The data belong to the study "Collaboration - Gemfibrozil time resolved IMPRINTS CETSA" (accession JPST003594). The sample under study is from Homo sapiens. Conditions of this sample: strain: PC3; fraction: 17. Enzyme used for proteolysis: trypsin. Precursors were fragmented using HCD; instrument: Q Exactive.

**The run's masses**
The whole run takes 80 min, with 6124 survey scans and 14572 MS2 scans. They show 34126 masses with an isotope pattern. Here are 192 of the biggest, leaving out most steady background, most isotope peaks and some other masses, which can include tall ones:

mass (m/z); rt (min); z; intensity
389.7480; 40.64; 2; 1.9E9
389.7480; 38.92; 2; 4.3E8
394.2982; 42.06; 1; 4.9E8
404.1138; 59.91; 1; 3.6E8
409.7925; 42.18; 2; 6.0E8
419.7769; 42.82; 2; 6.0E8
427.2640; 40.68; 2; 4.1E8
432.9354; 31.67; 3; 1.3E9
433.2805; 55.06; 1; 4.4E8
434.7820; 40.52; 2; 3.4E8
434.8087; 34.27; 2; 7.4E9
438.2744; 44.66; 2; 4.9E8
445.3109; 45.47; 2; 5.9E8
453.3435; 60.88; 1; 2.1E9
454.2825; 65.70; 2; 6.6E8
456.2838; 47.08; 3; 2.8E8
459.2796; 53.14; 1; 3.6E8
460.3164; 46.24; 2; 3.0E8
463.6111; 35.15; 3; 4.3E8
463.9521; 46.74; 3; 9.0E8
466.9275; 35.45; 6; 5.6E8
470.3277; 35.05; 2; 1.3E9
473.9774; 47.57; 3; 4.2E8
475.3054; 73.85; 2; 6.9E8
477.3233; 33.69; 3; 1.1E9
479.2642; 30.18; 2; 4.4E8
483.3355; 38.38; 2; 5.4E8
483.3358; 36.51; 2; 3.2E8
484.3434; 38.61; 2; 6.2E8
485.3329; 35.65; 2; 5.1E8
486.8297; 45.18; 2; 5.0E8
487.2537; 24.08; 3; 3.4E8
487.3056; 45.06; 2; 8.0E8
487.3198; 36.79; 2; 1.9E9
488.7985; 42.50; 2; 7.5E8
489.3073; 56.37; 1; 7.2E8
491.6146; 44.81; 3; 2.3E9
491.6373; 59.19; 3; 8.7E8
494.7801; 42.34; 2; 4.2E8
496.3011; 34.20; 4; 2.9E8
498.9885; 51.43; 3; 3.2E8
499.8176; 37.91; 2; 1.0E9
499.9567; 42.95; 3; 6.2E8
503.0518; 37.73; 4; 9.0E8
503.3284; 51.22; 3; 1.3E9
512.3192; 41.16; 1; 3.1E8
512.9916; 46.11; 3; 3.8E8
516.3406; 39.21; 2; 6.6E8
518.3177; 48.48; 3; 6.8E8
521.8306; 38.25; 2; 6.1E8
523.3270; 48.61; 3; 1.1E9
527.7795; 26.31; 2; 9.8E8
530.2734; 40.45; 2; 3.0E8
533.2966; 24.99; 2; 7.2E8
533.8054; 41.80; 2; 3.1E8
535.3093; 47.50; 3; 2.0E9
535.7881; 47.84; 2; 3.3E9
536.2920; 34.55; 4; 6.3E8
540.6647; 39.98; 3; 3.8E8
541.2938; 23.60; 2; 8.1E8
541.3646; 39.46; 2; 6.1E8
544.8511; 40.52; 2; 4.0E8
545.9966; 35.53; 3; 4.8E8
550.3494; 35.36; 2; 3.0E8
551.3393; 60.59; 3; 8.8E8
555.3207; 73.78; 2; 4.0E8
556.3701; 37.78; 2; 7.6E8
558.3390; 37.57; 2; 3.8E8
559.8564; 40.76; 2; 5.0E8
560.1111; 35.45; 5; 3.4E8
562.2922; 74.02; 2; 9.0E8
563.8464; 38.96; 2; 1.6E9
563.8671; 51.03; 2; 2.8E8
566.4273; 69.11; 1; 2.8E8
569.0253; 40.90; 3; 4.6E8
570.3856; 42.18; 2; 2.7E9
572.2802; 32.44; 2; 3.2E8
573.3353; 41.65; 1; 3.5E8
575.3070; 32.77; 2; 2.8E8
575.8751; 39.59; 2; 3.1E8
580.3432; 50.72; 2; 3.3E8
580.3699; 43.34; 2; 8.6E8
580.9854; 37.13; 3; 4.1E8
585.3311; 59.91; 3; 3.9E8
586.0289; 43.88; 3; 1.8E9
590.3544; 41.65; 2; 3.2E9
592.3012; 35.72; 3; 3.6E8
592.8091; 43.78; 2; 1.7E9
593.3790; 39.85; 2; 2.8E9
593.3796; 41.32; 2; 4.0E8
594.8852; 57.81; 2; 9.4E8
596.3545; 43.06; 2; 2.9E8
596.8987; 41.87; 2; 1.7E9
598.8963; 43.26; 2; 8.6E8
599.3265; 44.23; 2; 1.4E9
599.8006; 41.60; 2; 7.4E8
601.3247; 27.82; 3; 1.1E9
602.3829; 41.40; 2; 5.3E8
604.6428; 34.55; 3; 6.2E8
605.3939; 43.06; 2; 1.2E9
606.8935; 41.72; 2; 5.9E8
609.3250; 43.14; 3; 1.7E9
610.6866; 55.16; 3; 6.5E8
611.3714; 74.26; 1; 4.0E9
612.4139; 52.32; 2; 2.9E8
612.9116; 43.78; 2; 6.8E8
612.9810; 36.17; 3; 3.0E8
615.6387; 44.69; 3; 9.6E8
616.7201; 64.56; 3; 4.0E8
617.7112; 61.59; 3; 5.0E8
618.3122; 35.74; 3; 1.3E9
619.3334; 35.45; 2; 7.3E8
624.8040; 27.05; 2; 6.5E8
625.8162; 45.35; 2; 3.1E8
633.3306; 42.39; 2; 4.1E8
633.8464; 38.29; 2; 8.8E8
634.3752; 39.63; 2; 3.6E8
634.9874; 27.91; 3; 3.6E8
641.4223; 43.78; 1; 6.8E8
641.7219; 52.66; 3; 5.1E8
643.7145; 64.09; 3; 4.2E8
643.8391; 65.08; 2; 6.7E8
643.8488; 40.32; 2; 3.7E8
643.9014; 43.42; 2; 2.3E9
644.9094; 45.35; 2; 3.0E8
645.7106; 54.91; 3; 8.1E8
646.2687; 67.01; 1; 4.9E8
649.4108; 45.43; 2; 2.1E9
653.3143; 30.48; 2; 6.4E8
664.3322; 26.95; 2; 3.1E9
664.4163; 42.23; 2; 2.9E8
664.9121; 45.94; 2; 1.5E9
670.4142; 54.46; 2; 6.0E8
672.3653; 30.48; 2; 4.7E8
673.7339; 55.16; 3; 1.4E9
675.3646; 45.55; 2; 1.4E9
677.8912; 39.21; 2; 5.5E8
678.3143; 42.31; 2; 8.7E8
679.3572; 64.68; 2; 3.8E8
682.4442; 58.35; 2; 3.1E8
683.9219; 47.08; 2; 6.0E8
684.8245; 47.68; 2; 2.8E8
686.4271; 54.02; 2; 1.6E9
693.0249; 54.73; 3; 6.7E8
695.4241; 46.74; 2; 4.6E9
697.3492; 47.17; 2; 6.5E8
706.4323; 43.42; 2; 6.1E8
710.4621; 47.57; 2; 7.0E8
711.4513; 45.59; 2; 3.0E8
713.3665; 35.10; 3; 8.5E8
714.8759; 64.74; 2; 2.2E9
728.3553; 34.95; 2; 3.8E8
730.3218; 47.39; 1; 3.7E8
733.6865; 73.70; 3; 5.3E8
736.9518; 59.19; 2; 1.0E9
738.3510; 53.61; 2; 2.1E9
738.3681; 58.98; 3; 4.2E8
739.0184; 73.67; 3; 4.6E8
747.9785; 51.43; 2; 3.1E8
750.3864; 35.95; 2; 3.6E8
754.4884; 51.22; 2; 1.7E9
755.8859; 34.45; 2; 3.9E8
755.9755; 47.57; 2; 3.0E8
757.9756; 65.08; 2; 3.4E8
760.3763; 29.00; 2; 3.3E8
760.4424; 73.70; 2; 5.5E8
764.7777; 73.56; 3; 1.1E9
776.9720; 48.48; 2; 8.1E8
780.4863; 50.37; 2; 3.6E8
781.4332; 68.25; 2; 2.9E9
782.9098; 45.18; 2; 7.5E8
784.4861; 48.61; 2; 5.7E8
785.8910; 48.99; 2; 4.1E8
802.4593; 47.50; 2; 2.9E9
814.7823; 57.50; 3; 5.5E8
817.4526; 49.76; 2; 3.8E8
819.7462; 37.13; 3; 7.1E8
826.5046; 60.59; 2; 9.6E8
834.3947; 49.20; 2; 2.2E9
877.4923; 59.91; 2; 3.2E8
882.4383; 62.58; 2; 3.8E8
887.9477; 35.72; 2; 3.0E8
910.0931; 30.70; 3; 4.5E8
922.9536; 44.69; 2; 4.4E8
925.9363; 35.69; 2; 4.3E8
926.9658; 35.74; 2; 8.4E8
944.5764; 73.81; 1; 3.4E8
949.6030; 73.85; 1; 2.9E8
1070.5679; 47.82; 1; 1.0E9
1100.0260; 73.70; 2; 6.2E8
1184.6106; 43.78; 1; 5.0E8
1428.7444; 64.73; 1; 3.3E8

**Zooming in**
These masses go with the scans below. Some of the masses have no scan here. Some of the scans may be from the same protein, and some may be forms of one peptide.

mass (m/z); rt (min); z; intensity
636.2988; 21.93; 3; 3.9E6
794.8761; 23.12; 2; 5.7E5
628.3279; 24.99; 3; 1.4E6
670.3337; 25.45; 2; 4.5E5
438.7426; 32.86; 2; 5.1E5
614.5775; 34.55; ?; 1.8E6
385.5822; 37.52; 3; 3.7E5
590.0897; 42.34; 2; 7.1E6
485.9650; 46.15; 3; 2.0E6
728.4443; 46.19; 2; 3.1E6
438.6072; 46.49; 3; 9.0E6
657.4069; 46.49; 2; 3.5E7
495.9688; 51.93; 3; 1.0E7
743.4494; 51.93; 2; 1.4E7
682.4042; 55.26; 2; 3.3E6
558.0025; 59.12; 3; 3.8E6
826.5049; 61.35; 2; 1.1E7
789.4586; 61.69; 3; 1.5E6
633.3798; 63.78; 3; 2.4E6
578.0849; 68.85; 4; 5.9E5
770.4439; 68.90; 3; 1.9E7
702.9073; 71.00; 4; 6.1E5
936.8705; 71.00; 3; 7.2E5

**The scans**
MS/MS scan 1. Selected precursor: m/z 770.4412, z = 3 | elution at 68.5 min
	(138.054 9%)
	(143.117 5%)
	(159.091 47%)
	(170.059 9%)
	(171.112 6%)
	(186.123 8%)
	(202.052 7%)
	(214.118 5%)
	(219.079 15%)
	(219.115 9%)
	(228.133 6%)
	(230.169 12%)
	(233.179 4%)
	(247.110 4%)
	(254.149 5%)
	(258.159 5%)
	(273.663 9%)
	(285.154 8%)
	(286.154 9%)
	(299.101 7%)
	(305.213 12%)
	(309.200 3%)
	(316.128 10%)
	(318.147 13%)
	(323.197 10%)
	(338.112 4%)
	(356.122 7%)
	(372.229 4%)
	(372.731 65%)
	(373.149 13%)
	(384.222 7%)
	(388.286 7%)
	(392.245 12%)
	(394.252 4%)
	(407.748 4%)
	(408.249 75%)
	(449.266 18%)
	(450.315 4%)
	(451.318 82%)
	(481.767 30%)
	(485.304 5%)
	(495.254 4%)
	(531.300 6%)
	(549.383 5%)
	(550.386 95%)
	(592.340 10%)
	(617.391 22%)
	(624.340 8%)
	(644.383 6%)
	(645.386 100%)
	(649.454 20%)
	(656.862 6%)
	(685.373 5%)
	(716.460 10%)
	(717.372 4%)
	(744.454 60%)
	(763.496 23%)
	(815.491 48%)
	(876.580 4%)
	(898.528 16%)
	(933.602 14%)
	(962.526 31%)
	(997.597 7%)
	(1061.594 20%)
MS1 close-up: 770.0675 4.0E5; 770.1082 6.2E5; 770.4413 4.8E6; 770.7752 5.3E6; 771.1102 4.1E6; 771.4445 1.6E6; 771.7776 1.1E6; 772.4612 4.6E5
Suggested sequence: [+304.2071]-SGPVVAM[+15.9949]VWEGLNVVK[+304.2071]
Probability: 0.99
Peak identities: y1 = 451.318 | y2 = 550.386 | y3 = 649.454 | y4 = 763.496 | y5 = 876.580 | y6 = 933.602 | b1 = 392.245 | b2 = 449.266 | b4 = 645.386 | b5 = 744.454 | b6 = 815.491 | b7 = 962.526 | b8 = 1061.594 | b7-CH4SO = 898.528 | b8-CH4SO = 997.597 | a4 = 617.391 | a5 = 716.460 | int. VA-CO = 143.117 | int. VA = 171.112 | int. NV-CO = 186.123 | int. NV = 214.118 | int. AM[+15.9949] = 219.079 | int. M[+15.9949]V-CO = 219.115 | int. LN = 228.133 | int. M[+15.9949]V = 247.110 | int. GPV = 254.149 | int. VW-CO = 258.159 | int. GLN = 285.154 | int. VW = 286.154 | int. WE = 316.128 | int. VAM[+15.9949] = 318.147 | int. WEG = 373.149 | int. GLNV = 384.222 | Imm-W = 159.091 | cleaved tag = 305.213

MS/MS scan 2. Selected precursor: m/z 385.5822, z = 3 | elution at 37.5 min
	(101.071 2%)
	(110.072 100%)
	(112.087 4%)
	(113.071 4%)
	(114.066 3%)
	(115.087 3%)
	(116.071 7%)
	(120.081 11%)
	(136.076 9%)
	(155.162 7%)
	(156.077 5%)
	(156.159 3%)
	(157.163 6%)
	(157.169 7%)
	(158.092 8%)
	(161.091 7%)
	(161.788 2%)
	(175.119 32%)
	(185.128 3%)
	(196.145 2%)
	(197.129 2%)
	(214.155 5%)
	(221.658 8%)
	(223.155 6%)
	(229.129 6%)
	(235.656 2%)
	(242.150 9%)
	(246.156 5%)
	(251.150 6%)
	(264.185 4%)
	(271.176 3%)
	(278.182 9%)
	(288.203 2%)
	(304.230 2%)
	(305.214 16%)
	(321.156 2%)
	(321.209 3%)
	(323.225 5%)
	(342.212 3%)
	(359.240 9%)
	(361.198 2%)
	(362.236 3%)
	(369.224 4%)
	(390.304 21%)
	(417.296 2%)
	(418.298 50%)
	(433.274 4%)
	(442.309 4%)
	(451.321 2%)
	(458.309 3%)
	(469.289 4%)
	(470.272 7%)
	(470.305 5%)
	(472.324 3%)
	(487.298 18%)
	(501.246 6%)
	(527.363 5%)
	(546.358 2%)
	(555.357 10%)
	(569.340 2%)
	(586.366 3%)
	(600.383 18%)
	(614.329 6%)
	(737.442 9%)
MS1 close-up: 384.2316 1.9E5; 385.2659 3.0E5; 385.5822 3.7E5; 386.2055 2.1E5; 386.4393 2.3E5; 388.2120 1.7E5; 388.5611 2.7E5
Suggested sequence: [+304.2071]-IHLQIAR
Probability: 0.99
Peak identities: y1 = 175.119 | y2 = 246.156 | y3 = 359.240 | y4 = 487.298 | y5 = 600.383 | y6 = 737.442 | y6++ = 369.224 | b1 = 418.298 | b2 = 555.357 | b2++ = 278.182 | y1-NH3 = 158.092 | y2-NH3 = 229.129 | y3-NH3 = 342.212 | y4-H2O = 469.289 | y4-NH3 = 470.272 | a1 = 390.304 | a2 = 527.363 | int. IA = 185.128 | int. LQ-CO = 214.155 | int. HL-CO = 223.155 | int. LQ = 242.150 | int. HL = 251.150 | Imm-Q = 101.071 | Imm-H = 110.072 | Imm-R-NH3 = 112.087 | cleaved tag = 305.214

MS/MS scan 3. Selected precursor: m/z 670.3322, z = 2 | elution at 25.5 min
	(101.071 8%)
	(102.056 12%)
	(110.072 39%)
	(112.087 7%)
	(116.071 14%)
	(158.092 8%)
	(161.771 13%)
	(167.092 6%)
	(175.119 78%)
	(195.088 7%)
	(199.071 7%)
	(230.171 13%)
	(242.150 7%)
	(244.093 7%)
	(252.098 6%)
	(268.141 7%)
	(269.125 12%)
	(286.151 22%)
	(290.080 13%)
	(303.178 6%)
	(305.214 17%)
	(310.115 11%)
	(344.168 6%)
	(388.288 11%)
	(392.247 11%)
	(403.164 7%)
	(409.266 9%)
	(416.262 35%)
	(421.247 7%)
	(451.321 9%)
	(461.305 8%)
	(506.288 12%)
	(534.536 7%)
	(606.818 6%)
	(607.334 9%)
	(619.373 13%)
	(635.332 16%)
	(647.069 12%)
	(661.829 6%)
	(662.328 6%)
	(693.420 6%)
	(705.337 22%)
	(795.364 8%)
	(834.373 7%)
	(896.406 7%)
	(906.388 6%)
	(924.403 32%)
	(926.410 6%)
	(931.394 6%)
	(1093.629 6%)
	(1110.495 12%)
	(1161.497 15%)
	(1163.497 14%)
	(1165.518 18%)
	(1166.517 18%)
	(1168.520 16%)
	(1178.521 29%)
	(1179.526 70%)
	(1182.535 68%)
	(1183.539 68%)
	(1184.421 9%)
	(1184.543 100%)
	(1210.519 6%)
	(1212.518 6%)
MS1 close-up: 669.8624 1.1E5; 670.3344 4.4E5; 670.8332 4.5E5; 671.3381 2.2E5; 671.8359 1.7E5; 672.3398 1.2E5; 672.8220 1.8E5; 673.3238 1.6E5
Suggested sequence: [+304.2071]-SNEC[+57.0215]ELQR
Probability: 0.99
Peak identities: y1 = 175.119 | y2 = 303.178 | y3 = 416.262 | y5 = 705.337 | y6 = 834.373 | b1 = 392.247 | b2 = 506.288 | b3 = 635.332 | b4 = 795.364 | b5 = 924.403 | y1-NH3 = 158.092 | y2-NH3 = 286.151 | y5-H2O++ = 344.168 | y7-NH3 = 931.394 | b5-H2O = 906.388 | a3 = 607.334 | a5 = 896.406 | int. C[+57.0215]EL = 403.164 | Imm-Q = 101.071 | Imm-E = 102.056 | Imm-R-NH3 = 112.087 | cleaved tag = 305.214

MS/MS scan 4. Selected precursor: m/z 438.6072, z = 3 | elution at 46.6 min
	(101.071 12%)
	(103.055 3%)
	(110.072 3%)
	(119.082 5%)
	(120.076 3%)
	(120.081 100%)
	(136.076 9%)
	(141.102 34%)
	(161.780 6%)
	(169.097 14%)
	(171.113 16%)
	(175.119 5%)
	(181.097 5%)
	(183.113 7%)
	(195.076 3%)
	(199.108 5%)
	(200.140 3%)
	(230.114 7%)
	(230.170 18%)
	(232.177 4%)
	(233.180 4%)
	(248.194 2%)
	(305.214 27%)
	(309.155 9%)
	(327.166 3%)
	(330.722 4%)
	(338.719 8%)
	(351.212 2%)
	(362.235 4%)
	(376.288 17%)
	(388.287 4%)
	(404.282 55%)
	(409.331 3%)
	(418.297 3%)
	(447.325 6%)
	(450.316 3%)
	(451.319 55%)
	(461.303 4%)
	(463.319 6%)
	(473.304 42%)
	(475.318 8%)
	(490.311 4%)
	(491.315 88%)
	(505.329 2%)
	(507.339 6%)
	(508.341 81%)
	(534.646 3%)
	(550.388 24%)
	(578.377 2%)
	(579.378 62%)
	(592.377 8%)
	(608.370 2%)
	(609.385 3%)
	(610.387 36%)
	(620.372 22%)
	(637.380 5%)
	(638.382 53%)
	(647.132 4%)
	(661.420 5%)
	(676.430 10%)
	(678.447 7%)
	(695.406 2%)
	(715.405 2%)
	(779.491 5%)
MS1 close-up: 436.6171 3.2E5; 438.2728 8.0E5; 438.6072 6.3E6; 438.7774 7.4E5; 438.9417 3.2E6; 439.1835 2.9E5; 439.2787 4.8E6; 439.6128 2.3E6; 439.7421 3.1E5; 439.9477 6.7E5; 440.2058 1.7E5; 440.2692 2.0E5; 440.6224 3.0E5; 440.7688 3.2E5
Suggested sequence: [+304.2071]-VSFPAGK[+304.2071]
Probability: 0.98
Peak identities: y1 = 451.319 | y2 = 508.341 | y3 = 579.378 | y4 = 676.430 | y4++ = 338.719 | b1 = 404.282 | b2 = 491.315 | b3 = 638.382 | b2-H2O = 473.304 | b3-H2O = 620.372 | a1 = 376.288 | a2 = 463.319 | a3 = 610.387 | int. PA-CO = 141.102 | int. PA = 169.097 | Imm-F = 120.081 | cleaved tag = 305.214

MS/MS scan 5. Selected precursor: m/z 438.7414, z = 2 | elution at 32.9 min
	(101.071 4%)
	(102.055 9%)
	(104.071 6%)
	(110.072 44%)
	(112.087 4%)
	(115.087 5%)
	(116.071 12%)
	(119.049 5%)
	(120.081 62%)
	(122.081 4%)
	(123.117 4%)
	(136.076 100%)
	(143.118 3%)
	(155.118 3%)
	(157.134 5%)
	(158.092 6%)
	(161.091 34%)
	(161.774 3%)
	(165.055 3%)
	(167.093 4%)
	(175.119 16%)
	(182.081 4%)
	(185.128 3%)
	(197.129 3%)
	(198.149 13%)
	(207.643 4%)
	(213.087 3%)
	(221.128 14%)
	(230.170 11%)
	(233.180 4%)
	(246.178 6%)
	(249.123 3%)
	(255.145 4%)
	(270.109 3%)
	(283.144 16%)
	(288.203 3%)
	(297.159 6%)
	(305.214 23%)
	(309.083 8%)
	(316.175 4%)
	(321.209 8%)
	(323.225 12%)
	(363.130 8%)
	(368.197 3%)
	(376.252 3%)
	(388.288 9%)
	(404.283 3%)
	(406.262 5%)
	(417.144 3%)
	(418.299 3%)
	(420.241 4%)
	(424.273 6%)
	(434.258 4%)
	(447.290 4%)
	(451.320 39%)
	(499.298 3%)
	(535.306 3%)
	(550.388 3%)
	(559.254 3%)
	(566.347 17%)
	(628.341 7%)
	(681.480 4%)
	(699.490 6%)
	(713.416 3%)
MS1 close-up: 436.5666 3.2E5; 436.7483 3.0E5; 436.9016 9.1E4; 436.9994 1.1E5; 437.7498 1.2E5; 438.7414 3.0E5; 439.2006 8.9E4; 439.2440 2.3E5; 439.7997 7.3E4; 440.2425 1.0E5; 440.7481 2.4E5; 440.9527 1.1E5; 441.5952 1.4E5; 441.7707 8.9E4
Suggested sequence: no peptide assigned

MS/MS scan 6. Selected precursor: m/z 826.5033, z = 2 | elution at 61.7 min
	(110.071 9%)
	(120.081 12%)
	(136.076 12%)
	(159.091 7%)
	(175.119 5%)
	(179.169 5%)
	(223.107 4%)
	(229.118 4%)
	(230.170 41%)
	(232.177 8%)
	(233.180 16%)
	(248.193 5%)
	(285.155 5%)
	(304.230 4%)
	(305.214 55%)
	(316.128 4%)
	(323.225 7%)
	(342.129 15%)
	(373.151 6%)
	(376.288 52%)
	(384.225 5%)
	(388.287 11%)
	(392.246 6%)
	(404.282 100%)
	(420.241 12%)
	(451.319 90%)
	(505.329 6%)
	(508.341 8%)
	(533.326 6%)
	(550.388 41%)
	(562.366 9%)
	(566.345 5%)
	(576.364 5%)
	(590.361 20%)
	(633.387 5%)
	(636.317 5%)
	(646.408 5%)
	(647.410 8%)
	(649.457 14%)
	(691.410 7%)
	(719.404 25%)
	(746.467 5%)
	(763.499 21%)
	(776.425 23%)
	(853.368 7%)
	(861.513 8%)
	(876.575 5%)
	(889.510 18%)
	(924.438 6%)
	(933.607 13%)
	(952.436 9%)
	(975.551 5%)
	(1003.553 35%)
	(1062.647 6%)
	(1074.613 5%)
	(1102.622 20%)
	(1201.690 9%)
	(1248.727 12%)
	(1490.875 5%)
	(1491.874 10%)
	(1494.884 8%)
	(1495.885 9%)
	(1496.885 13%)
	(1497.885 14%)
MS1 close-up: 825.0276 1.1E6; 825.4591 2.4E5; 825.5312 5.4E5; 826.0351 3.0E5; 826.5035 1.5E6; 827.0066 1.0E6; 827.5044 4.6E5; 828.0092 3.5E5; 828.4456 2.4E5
Relative to scan 1, the neutral mass is about 657.31 Da lighter. The peaks in common include scan 1's y1, y2, y3, y4, y5 and y6. Shifted by that mass: that scan's b8 to 404.282 (b1 here).
Suggested sequence: [+304.2071]-VWEGLNVVK[+304.2071]
Probability: 0.99
Peak identities: y1 = 451.319 | y2 = 550.388 | y3 = 649.457 | y4 = 763.499 | y5 = 876.575 | y6 = 933.607 | y7 = 1062.647 | y8 = 1248.727 | b1 = 404.282 | b2 = 590.361 | b3 = 719.404 | b4 = 776.425 | b5 = 889.510 | b6 = 1003.553 | b7 = 1102.622 | b8 = 1201.690 | y4-NH3 = 746.467 | a1 = 376.288 | a2 = 562.366 | a3 = 691.410 | a5 = 861.513 | a6 = 975.551 | int. GLN = 285.155 | int. WE = 316.128 | int. WEG = 373.151 | int. GLNV = 384.225 | Imm-W = 159.091 | cleaved tag = 305.214

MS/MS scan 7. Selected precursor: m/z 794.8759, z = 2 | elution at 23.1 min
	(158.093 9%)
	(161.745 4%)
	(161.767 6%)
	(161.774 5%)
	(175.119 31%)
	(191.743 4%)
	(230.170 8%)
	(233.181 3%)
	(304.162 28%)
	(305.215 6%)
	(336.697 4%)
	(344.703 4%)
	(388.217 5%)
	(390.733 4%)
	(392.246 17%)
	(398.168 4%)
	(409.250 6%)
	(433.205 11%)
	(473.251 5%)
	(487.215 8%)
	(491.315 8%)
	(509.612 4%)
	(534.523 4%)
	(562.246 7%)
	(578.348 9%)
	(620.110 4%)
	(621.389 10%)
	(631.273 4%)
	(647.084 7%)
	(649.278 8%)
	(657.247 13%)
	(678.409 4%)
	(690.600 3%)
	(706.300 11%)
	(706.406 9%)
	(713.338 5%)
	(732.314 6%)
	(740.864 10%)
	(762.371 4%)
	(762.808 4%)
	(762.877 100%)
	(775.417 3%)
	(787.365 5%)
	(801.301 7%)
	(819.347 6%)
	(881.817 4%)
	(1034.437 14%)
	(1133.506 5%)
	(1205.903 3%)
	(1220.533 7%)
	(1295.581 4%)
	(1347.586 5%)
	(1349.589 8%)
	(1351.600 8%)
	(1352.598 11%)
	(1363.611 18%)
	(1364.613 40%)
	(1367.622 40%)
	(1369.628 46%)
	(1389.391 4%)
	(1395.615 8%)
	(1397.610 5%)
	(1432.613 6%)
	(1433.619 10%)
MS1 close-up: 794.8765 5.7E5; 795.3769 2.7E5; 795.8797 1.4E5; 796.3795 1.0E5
Suggested sequence: [+304.2071]-SVSQSM[+15.9949]SEEER
Probability: 0.99
Peak identities: y1 = 175.119 | y2 = 304.162 | y3 = 433.205 | y4 = 562.246 | y5 = 649.278 | b1 = 392.246 | b2 = 491.315 | b3 = 578.348 | b4 = 706.406 | y1-NH3 = 158.093 | y5-H2O = 631.273 | y6-CH4SO = 732.314 | y7-CH4SO = 819.347 | y9-CH4SO = 1034.437 | y10-CH4SO = 1133.506 | b10-NH3 = 1397.610 | a4 = 678.409 | prec-CH4SO++ = 762.877 | cleaved tag = 305.215

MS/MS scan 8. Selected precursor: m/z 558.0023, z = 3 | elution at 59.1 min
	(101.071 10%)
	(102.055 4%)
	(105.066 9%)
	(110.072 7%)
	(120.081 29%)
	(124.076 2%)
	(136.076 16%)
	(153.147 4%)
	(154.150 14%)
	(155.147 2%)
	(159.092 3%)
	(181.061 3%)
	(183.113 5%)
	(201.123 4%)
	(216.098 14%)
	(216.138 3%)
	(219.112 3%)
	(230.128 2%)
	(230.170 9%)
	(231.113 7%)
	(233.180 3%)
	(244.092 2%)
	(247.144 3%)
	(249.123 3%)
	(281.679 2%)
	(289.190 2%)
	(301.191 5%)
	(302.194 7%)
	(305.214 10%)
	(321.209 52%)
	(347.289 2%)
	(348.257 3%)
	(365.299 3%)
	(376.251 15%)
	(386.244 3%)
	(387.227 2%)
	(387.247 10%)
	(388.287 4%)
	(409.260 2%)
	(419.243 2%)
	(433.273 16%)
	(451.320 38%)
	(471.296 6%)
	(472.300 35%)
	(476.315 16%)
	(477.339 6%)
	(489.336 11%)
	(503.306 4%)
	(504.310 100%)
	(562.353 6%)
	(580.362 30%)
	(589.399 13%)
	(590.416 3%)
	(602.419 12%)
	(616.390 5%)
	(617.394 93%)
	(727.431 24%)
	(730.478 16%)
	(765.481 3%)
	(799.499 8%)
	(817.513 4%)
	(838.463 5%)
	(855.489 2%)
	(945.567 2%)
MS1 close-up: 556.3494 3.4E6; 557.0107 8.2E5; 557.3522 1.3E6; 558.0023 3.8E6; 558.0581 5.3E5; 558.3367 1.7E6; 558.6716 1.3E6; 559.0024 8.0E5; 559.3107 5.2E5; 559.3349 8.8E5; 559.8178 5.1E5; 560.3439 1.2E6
Suggested sequence: [+304.2071]-AGAILSQFEK[+304.2071]
Probability: 0.99
Peak identities: y1 = 451.320 | y2 = 580.362 | y3 = 727.431 | y4 = 855.489 | b1 = 376.251 | b2 = 433.273 | b3 = 504.310 | b4 = 617.394 | b5 = 730.478 | b6 = 817.513 | b7 = 945.567 | y2-H2O = 562.353 | y2-H2O++ = 281.679 | y4-NH3 = 838.463 | y4-H2O++ = 419.243 | b6-H2O = 799.499 | a1 = 348.257 | a3 = 476.315 | a4 = 589.399 | int. LS-H2O = 183.113 | int. LS = 201.123 | int. SQ = 216.098 | Imm-Q = 101.071 | Imm-E = 102.055 | Imm-F = 120.081 | cleaved tag = 305.214

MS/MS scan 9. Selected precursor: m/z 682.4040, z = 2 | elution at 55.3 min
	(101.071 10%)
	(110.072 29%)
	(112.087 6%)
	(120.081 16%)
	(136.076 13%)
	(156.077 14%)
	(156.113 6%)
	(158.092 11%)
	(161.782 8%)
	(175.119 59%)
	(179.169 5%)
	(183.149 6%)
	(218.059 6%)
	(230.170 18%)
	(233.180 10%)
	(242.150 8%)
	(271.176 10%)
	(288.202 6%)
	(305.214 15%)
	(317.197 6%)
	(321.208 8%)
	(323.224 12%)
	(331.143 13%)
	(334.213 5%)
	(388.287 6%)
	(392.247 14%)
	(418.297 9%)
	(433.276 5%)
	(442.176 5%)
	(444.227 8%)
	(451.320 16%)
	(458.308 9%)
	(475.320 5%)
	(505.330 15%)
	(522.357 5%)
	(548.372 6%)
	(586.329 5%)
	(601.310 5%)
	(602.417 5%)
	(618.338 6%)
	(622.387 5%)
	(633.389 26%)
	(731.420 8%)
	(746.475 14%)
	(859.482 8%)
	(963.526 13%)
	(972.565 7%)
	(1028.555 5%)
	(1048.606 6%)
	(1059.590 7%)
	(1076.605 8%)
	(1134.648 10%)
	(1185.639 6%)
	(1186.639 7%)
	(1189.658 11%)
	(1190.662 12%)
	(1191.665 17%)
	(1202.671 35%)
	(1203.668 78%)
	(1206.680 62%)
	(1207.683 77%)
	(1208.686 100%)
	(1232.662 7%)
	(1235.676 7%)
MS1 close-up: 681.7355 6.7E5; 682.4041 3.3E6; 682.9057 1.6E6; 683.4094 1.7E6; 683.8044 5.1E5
Suggested sequence: [+304.2071]-SIQLC[+57.0215]GLIR
Probability: 0.99
Peak identities: y1 = 175.119 | y2 = 288.202 | y4 = 458.308 | y5 = 618.338 | y6 = 731.420 | y7 = 859.482 | y8 = 972.565 | b1 = 392.247 | b2 = 505.330 | b3 = 633.389 | b4 = 746.475 | b6 = 963.526 | b7 = 1076.605 | y1-NH3 = 158.092 | y2-NH3 = 271.176 | y5-NH3 = 601.310 | b7-NH3 = 1059.590 | int. LC[+57.0215]G = 331.143 | int. LC[+57.0215]GL = 444.227 | Imm-Q = 101.071 | Imm-R-NH3 = 112.087 | cleaved tag = 305.214

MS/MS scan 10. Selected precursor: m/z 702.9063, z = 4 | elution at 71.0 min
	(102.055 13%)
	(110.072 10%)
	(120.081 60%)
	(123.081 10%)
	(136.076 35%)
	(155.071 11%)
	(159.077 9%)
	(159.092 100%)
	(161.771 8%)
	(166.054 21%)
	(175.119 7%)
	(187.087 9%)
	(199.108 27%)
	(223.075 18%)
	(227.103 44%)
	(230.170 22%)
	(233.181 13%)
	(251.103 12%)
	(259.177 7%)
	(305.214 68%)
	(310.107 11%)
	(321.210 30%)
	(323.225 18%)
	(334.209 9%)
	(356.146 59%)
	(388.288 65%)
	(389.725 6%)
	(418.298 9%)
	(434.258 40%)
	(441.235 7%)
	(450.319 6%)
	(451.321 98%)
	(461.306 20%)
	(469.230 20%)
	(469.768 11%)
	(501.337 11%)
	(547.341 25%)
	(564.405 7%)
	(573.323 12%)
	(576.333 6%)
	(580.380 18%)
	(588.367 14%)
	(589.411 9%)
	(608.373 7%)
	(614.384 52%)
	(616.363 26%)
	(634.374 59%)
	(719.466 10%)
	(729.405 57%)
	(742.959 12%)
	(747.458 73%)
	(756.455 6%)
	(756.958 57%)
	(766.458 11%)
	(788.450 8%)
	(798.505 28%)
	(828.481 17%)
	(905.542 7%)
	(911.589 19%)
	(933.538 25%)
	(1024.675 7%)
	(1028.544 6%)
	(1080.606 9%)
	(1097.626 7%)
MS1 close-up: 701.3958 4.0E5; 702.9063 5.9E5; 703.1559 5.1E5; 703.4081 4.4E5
Suggested sequence: [+304.2071]-EISLWFK[+304.2071]PEELVDYK[+304.2071]
Probability: 0.99
Peak identities: y1 = 451.321 | y2 = 614.384 | y3 = 729.405 | y4 = 828.481 | b1 = 434.258 | b2 = 547.341 | b3 = 634.374 | b4 = 747.458 | b5 = 933.538 | b6 = 1080.606 | b7++ = 756.958 | b3-H2O = 616.363 | a4 = 719.466 | a5 = 905.542 | int. PE-CO = 199.108 | int. PE = 227.103 | int. PEE = 356.146 | int. PEEL = 469.230 | int. FK[+304.2071] = 580.380 | int. WFK[+304.2071] = 766.458 | int. K[+304.2071]PEE = 788.450 | Imm-E = 102.055 | Imm-F = 120.081 | Imm-Y = 136.076 | Imm-W = 159.092 | cleaved tag = 305.214

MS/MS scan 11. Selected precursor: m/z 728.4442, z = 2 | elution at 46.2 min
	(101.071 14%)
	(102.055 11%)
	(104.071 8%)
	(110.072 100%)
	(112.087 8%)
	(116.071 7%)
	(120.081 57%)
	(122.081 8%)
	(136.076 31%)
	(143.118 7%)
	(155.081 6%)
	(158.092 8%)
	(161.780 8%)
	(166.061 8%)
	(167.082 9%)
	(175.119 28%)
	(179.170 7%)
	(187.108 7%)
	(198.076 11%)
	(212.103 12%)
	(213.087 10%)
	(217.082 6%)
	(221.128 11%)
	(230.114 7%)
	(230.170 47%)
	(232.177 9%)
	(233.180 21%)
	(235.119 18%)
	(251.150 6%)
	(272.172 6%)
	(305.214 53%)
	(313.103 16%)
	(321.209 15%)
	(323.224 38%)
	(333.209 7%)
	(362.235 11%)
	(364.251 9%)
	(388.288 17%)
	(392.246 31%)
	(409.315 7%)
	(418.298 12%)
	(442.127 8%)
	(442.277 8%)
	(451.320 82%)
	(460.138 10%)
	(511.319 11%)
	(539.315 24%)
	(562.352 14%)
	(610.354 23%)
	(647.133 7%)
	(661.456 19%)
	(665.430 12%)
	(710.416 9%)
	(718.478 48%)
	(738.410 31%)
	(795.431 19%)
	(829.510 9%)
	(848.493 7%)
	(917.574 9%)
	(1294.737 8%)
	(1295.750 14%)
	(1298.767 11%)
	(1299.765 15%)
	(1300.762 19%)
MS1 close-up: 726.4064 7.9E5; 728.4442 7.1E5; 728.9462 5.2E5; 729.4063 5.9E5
Suggested sequence: [+304.2071]-SFAQGPLK[+304.2071]
Probability: 0.99
Peak identities: y1 = 451.320 | y3 = 661.456 | y4 = 718.478 | y6 = 917.574 | b1 = 392.246 | b2 = 539.315 | b3 = 610.354 | b4 = 738.410 | b5 = 795.431 | y5-NH3 = 829.510 | a1 = 364.251 | a2 = 511.319 | a4 = 710.416 | Imm-Q = 101.071 | Imm-F = 120.081 | cleaved tag = 305.214

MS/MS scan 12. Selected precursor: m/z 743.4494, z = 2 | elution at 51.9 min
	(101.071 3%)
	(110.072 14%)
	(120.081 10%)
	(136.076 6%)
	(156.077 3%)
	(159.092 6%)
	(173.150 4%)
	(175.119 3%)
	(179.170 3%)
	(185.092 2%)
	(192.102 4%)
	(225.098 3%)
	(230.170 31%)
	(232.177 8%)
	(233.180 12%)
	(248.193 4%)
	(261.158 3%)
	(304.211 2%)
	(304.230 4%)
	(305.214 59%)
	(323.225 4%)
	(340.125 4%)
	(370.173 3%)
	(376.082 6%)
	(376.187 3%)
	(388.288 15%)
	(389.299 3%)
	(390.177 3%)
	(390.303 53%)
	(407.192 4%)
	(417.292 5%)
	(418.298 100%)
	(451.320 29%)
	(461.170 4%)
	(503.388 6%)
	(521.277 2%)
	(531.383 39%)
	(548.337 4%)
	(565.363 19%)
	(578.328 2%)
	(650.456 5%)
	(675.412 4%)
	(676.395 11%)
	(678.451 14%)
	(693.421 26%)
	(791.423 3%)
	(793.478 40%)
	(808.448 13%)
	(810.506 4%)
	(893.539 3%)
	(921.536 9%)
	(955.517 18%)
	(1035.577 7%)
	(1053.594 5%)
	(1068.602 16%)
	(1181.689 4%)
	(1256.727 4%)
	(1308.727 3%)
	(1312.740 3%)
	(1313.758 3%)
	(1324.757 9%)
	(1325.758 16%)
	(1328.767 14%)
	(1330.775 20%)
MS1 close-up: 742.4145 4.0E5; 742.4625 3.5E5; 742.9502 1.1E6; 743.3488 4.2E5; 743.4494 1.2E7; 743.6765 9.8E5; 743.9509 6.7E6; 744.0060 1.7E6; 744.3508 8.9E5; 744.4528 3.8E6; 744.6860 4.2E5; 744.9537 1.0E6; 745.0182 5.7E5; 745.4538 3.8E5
Suggested sequence: [+304.2071]-IIFDQNK[+304.2071]
Probability: 0.99
Peak identities: y1 = 451.320 | y2 = 565.363 | y3 = 693.421 | y4 = 808.448 | y5 = 955.517 | y6 = 1068.602 | b1 = 418.298 | b2 = 531.383 | b3 = 678.451 | b4 = 793.478 | b5 = 921.536 | b6 = 1035.577 | y2-NH3 = 548.337 | y3-H2O = 675.412 | y3-NH3 = 676.395 | y4-NH3 = 791.423 | a1 = 390.303 | a2 = 503.388 | a3 = 650.456 | a5 = 893.539 | int. IF = 261.158 | int. IFD = 376.187 | Imm-Q = 101.071 | Imm-F = 120.081 | cleaved tag = 305.214

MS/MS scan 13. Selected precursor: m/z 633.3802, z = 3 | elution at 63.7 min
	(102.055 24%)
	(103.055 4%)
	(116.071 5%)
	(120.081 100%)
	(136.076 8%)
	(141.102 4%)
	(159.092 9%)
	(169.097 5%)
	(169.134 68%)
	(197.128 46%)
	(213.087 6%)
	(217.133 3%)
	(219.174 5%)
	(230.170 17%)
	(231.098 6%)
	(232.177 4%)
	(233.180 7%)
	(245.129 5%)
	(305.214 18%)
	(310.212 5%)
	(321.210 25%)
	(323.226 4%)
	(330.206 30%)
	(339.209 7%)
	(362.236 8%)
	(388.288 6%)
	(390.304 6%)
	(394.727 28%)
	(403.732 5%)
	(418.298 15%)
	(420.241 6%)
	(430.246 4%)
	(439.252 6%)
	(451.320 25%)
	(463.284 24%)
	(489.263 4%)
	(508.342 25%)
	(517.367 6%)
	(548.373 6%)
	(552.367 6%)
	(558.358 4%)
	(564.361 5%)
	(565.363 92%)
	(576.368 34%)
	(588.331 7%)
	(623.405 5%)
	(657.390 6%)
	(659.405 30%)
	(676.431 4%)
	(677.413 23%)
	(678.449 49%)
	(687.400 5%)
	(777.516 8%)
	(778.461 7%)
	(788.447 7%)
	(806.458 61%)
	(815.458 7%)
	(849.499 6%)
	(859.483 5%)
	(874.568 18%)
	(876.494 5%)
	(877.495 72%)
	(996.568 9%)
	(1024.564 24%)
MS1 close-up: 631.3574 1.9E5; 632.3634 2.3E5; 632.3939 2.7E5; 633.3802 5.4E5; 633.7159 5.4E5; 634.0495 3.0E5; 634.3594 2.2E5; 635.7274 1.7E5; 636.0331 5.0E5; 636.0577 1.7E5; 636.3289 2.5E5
Suggested sequence: [+304.2071]-GTLTEAFPVLGGK[+304.2071]
Probability: 0.99
Peak identities: y1 = 451.320 | y2 = 508.342 | y3 = 565.363 | y4 = 678.449 | y5 = 777.516 | y6 = 874.568 | b1 = 362.236 | b2 = 463.284 | b3 = 576.368 | b4 = 677.413 | b5 = 806.458 | b6 = 877.495 | b7 = 1024.564 | b3-H2O = 558.358 | b4-H2O = 659.405 | b5-H2O = 788.447 | b6-H2O = 859.483 | a3 = 548.373 | a5 = 778.461 | a6 = 849.499 | a7 = 996.568 | int. PV-CO = 169.134 | int. PV = 197.128 | int. TE-H2O = 213.087 | int. FP-CO = 217.133 | int. TE = 231.098 | int. FP = 245.129 | int. PVL = 310.212 | Imm-E = 102.055 | Imm-F = 120.081 | cleaved tag = 305.214

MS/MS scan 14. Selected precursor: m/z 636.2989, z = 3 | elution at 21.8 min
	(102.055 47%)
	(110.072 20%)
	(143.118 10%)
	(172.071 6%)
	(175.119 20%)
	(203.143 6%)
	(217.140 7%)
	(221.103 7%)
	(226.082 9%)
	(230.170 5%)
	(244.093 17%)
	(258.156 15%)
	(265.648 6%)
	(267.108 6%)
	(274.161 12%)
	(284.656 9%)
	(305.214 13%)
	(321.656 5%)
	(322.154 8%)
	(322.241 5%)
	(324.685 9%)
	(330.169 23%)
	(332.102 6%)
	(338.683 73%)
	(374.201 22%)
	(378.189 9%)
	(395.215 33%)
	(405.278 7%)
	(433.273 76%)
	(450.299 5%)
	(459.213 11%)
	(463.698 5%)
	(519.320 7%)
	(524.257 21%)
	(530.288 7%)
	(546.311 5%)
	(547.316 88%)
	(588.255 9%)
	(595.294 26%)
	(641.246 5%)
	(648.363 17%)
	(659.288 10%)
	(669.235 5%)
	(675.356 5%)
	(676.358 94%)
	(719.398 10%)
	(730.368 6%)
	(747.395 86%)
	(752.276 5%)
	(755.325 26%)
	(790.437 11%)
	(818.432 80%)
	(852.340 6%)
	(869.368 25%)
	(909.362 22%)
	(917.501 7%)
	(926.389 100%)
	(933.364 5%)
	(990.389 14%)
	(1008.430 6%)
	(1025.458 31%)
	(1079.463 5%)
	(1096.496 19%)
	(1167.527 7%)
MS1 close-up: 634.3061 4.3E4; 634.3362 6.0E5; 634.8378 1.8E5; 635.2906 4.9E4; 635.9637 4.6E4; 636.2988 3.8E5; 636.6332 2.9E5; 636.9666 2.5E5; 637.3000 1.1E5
Suggested sequence: [+304.2071]-QNEAAVGNC[+57.0215]AEHM[+15.9949]R
Probability: 0.99
Peak identities: y1 = 175.119 | y2 = 322.154 | y3 = 459.213 | y4 = 588.255 | y5 = 659.288 | y7 = 933.364 | y8 = 990.389 | b1 = 433.273 | b2 = 547.316 | b3 = 676.358 | b4 = 747.395 | b5 = 818.432 | b6 = 917.501 | y2-CH4SO = 258.156 | y3-CH4SO = 395.215 | y4-CH4SO = 524.257 | y5-CH4SO = 595.294 | y6-CH4SO = 755.325 | y7-CH4SO = 869.368 | y8-CH4SO = 926.389 | y9-CH4SO = 1025.458 | y10-CH4SO = 1096.496 | y11-CH4SO = 1167.527 | b2-NH3 = 530.288 | b4-NH3 = 730.368 | a1 = 405.278 | a2 = 519.320 | a3 = 648.363 | a4 = 719.398 | a5 = 790.437 | int. GN = 172.071 | int. NE-H2O = 226.082 | int. NE = 244.093 | int. EH = 267.108 | int. GNC[+57.0215] = 332.102 | Imm-E = 102.055 | Imm-H = 110.072 | cleaved tag = 305.214

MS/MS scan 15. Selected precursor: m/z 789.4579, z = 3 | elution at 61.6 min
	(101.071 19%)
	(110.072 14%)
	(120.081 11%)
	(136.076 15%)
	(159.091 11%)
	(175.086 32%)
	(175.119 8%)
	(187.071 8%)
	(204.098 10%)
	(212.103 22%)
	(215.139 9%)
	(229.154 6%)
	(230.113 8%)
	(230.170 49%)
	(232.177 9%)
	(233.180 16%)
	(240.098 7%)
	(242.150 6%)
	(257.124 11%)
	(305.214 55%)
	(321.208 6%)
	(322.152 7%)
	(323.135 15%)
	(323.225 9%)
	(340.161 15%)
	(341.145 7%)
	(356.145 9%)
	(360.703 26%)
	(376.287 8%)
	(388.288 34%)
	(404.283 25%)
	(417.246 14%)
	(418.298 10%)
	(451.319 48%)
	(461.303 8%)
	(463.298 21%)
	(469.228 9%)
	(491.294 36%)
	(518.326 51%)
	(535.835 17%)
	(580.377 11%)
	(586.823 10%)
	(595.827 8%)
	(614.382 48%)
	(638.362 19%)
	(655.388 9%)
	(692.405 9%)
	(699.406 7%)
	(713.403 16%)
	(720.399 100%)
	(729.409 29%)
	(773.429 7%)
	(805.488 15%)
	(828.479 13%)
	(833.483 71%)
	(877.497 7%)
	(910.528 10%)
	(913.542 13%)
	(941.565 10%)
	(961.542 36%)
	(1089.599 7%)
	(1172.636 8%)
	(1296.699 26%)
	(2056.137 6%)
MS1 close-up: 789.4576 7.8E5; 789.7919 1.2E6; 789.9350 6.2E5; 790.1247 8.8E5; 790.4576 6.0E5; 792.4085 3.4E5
Relative to scan 10, the neutral mass is about 442.24 Da lighter. The peaks in common include that scan's y1, y2, y3 and y4. Shifted by that mass, divided by the ion's charge: scan 10's b5 to 491.294 (b1 here), b6 to 638.362 (b2 here), b7++ to 535.835 (b3++ here).
Suggested sequence: [+304.2071]-WFK[+304.2071]PEELVDYK[+304.2071]
Probability: 0.99
Peak identities: y1 = 451.319 | y2 = 614.382 | y3 = 729.409 | y4 = 828.479 | y5 = 941.565 | y8 = 1296.699 | b1 = 491.294 | b2 = 638.362 | b3++ = 535.835 | b6++ = 713.403 | a1 = 463.298 | int. PEE = 356.145 | int. PEEL = 469.228 | Imm-F = 120.081 | Imm-Y = 136.076 | Imm-W = 159.091 | cleaved tag = 305.214

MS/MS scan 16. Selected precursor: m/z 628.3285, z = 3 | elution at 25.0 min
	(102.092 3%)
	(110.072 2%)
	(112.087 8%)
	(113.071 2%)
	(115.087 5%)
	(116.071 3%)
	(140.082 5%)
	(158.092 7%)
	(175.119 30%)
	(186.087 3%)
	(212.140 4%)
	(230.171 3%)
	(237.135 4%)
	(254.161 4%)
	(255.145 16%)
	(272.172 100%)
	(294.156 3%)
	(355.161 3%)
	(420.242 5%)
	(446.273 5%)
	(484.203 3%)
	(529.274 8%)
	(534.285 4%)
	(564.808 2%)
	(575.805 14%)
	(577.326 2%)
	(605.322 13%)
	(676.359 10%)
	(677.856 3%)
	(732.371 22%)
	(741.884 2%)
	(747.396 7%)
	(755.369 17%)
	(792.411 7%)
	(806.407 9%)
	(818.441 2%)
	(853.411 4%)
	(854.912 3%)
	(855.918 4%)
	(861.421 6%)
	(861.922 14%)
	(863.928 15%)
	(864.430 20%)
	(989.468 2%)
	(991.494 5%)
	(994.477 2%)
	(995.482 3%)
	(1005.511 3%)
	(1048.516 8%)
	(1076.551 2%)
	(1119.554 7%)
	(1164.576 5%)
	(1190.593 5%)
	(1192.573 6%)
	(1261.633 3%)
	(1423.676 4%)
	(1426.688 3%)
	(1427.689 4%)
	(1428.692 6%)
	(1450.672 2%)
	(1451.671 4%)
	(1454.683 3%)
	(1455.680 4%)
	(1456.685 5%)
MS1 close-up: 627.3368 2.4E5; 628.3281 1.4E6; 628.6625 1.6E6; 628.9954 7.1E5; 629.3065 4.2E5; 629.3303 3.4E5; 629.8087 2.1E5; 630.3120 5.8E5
Suggested sequence: [+304.2071]-DGGAAAAGPRPEQEPR
Probability: 0.99
Peak identities: y1 = 175.119 | y2 = 272.172 | y4 = 529.274 | y6 = 755.369 | y15++ = 732.371 | b1 = 420.242 | b3 = 534.285 | b4 = 605.322 | b5 = 676.359 | b6 = 747.396 | b10++ = 564.808 | b12++ = 677.856 | b13++ = 741.884 | b14++ = 806.407 | y1-NH3 = 158.092 | y2-H2O = 254.161 | y2-NH3 = 255.145 | y8-NH3 = 991.494 | y9-NH3 = 1048.516 | y10-NH3 = 1119.554 | y11-NH3 = 1190.593 | y12-NH3 = 1261.633 | a4 = 577.326 | int. GGA = 186.087 | int. PEQ = 355.161 | int. PEQE = 484.203 | Imm-R-NH3 = 112.087

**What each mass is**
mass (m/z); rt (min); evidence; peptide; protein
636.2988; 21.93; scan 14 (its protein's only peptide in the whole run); [+304.2071]-QNEAAVGNC[+57.0215]AEHM[+15.9949]R; CHCHD5 (rests on one peptide)
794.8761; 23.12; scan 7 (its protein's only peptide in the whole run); [+304.2071]-SVSQSM[+15.9949]SEEER; SEPHS2 (rests on one peptide)
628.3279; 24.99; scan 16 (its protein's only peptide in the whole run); [+304.2071]-DGGAAAAGPRPEQEPR; RNF169 (rests on one peptide)
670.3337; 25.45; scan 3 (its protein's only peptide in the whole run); [+304.2071]-SNEC[+57.0215]ELQR; AGRN (rests on one peptide)
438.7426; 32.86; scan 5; unknown; -
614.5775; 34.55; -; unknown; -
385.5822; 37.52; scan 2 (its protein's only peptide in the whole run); [+304.2071]-IHLQIAR; POLR2M (rests on one peptide)
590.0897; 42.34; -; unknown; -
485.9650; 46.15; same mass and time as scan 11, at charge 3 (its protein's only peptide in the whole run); [+304.2071]-SFAQGPLK[+304.2071]; CTBP2 (rests on one peptide)
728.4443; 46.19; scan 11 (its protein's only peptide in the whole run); [+304.2071]-SFAQGPLK[+304.2071]; CTBP2 (rests on one peptide)
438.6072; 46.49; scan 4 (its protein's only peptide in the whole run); [+304.2071]-VSFPAGK[+304.2071]; PLBD2 (rests on one peptide)
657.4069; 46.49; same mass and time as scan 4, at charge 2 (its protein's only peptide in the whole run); [+304.2071]-VSFPAGK[+304.2071]; PLBD2 (rests on one peptide)
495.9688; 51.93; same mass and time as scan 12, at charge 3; [+304.2071]-IIFDQNK[+304.2071]; TPP2
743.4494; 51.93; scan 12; [+304.2071]-IIFDQNK[+304.2071]; TPP2
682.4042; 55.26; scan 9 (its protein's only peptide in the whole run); [+304.2071]-SIQLC[+57.0215]GLIR; ZNRD2 (rests on one peptide)
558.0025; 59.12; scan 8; [+304.2071]-AGAILSQFEK[+304.2071]; LZIC
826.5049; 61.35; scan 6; [+304.2071]-VWEGLNVVK[+304.2071]; NME2 (or a close relative)
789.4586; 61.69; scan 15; [+304.2071]-WFK[+304.2071]PEELVDYK[+304.2071]; NME2
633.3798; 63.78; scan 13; [+304.2071]-GTLTEAFPVLGGK[+304.2071]; TPP2
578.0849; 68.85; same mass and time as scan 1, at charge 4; [+304.2071]-SGPVVAM[+15.9949]VWEGLNVVK[+304.2071]; NME2 (or a close relative)
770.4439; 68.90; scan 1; [+304.2071]-SGPVVAM[+15.9949]VWEGLNVVK[+304.2071]; NME2 (or a close relative)
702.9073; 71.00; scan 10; [+304.2071]-EISLWFK[+304.2071]PEELVDYK[+304.2071]; NME2
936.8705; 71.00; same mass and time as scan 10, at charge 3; [+304.2071]-EISLWFK[+304.2071]PEELVDYK[+304.2071]; NME2

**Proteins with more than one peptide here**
- Scans 1, 6, 10 and 15: 4 peptides of Nucleoside diphosphate kinase B (NME2, P22392). These scans cover residues 70-85 and 129-143 of its 152 residues. 2 of the peptides could also come from a close relative.
- Scans 12 and 13: 2 peptides of Tripeptidyl-peptidase 2 (TPP2, P29144). These scans cover residues 716-728 and 858-864 of its 1249 residues.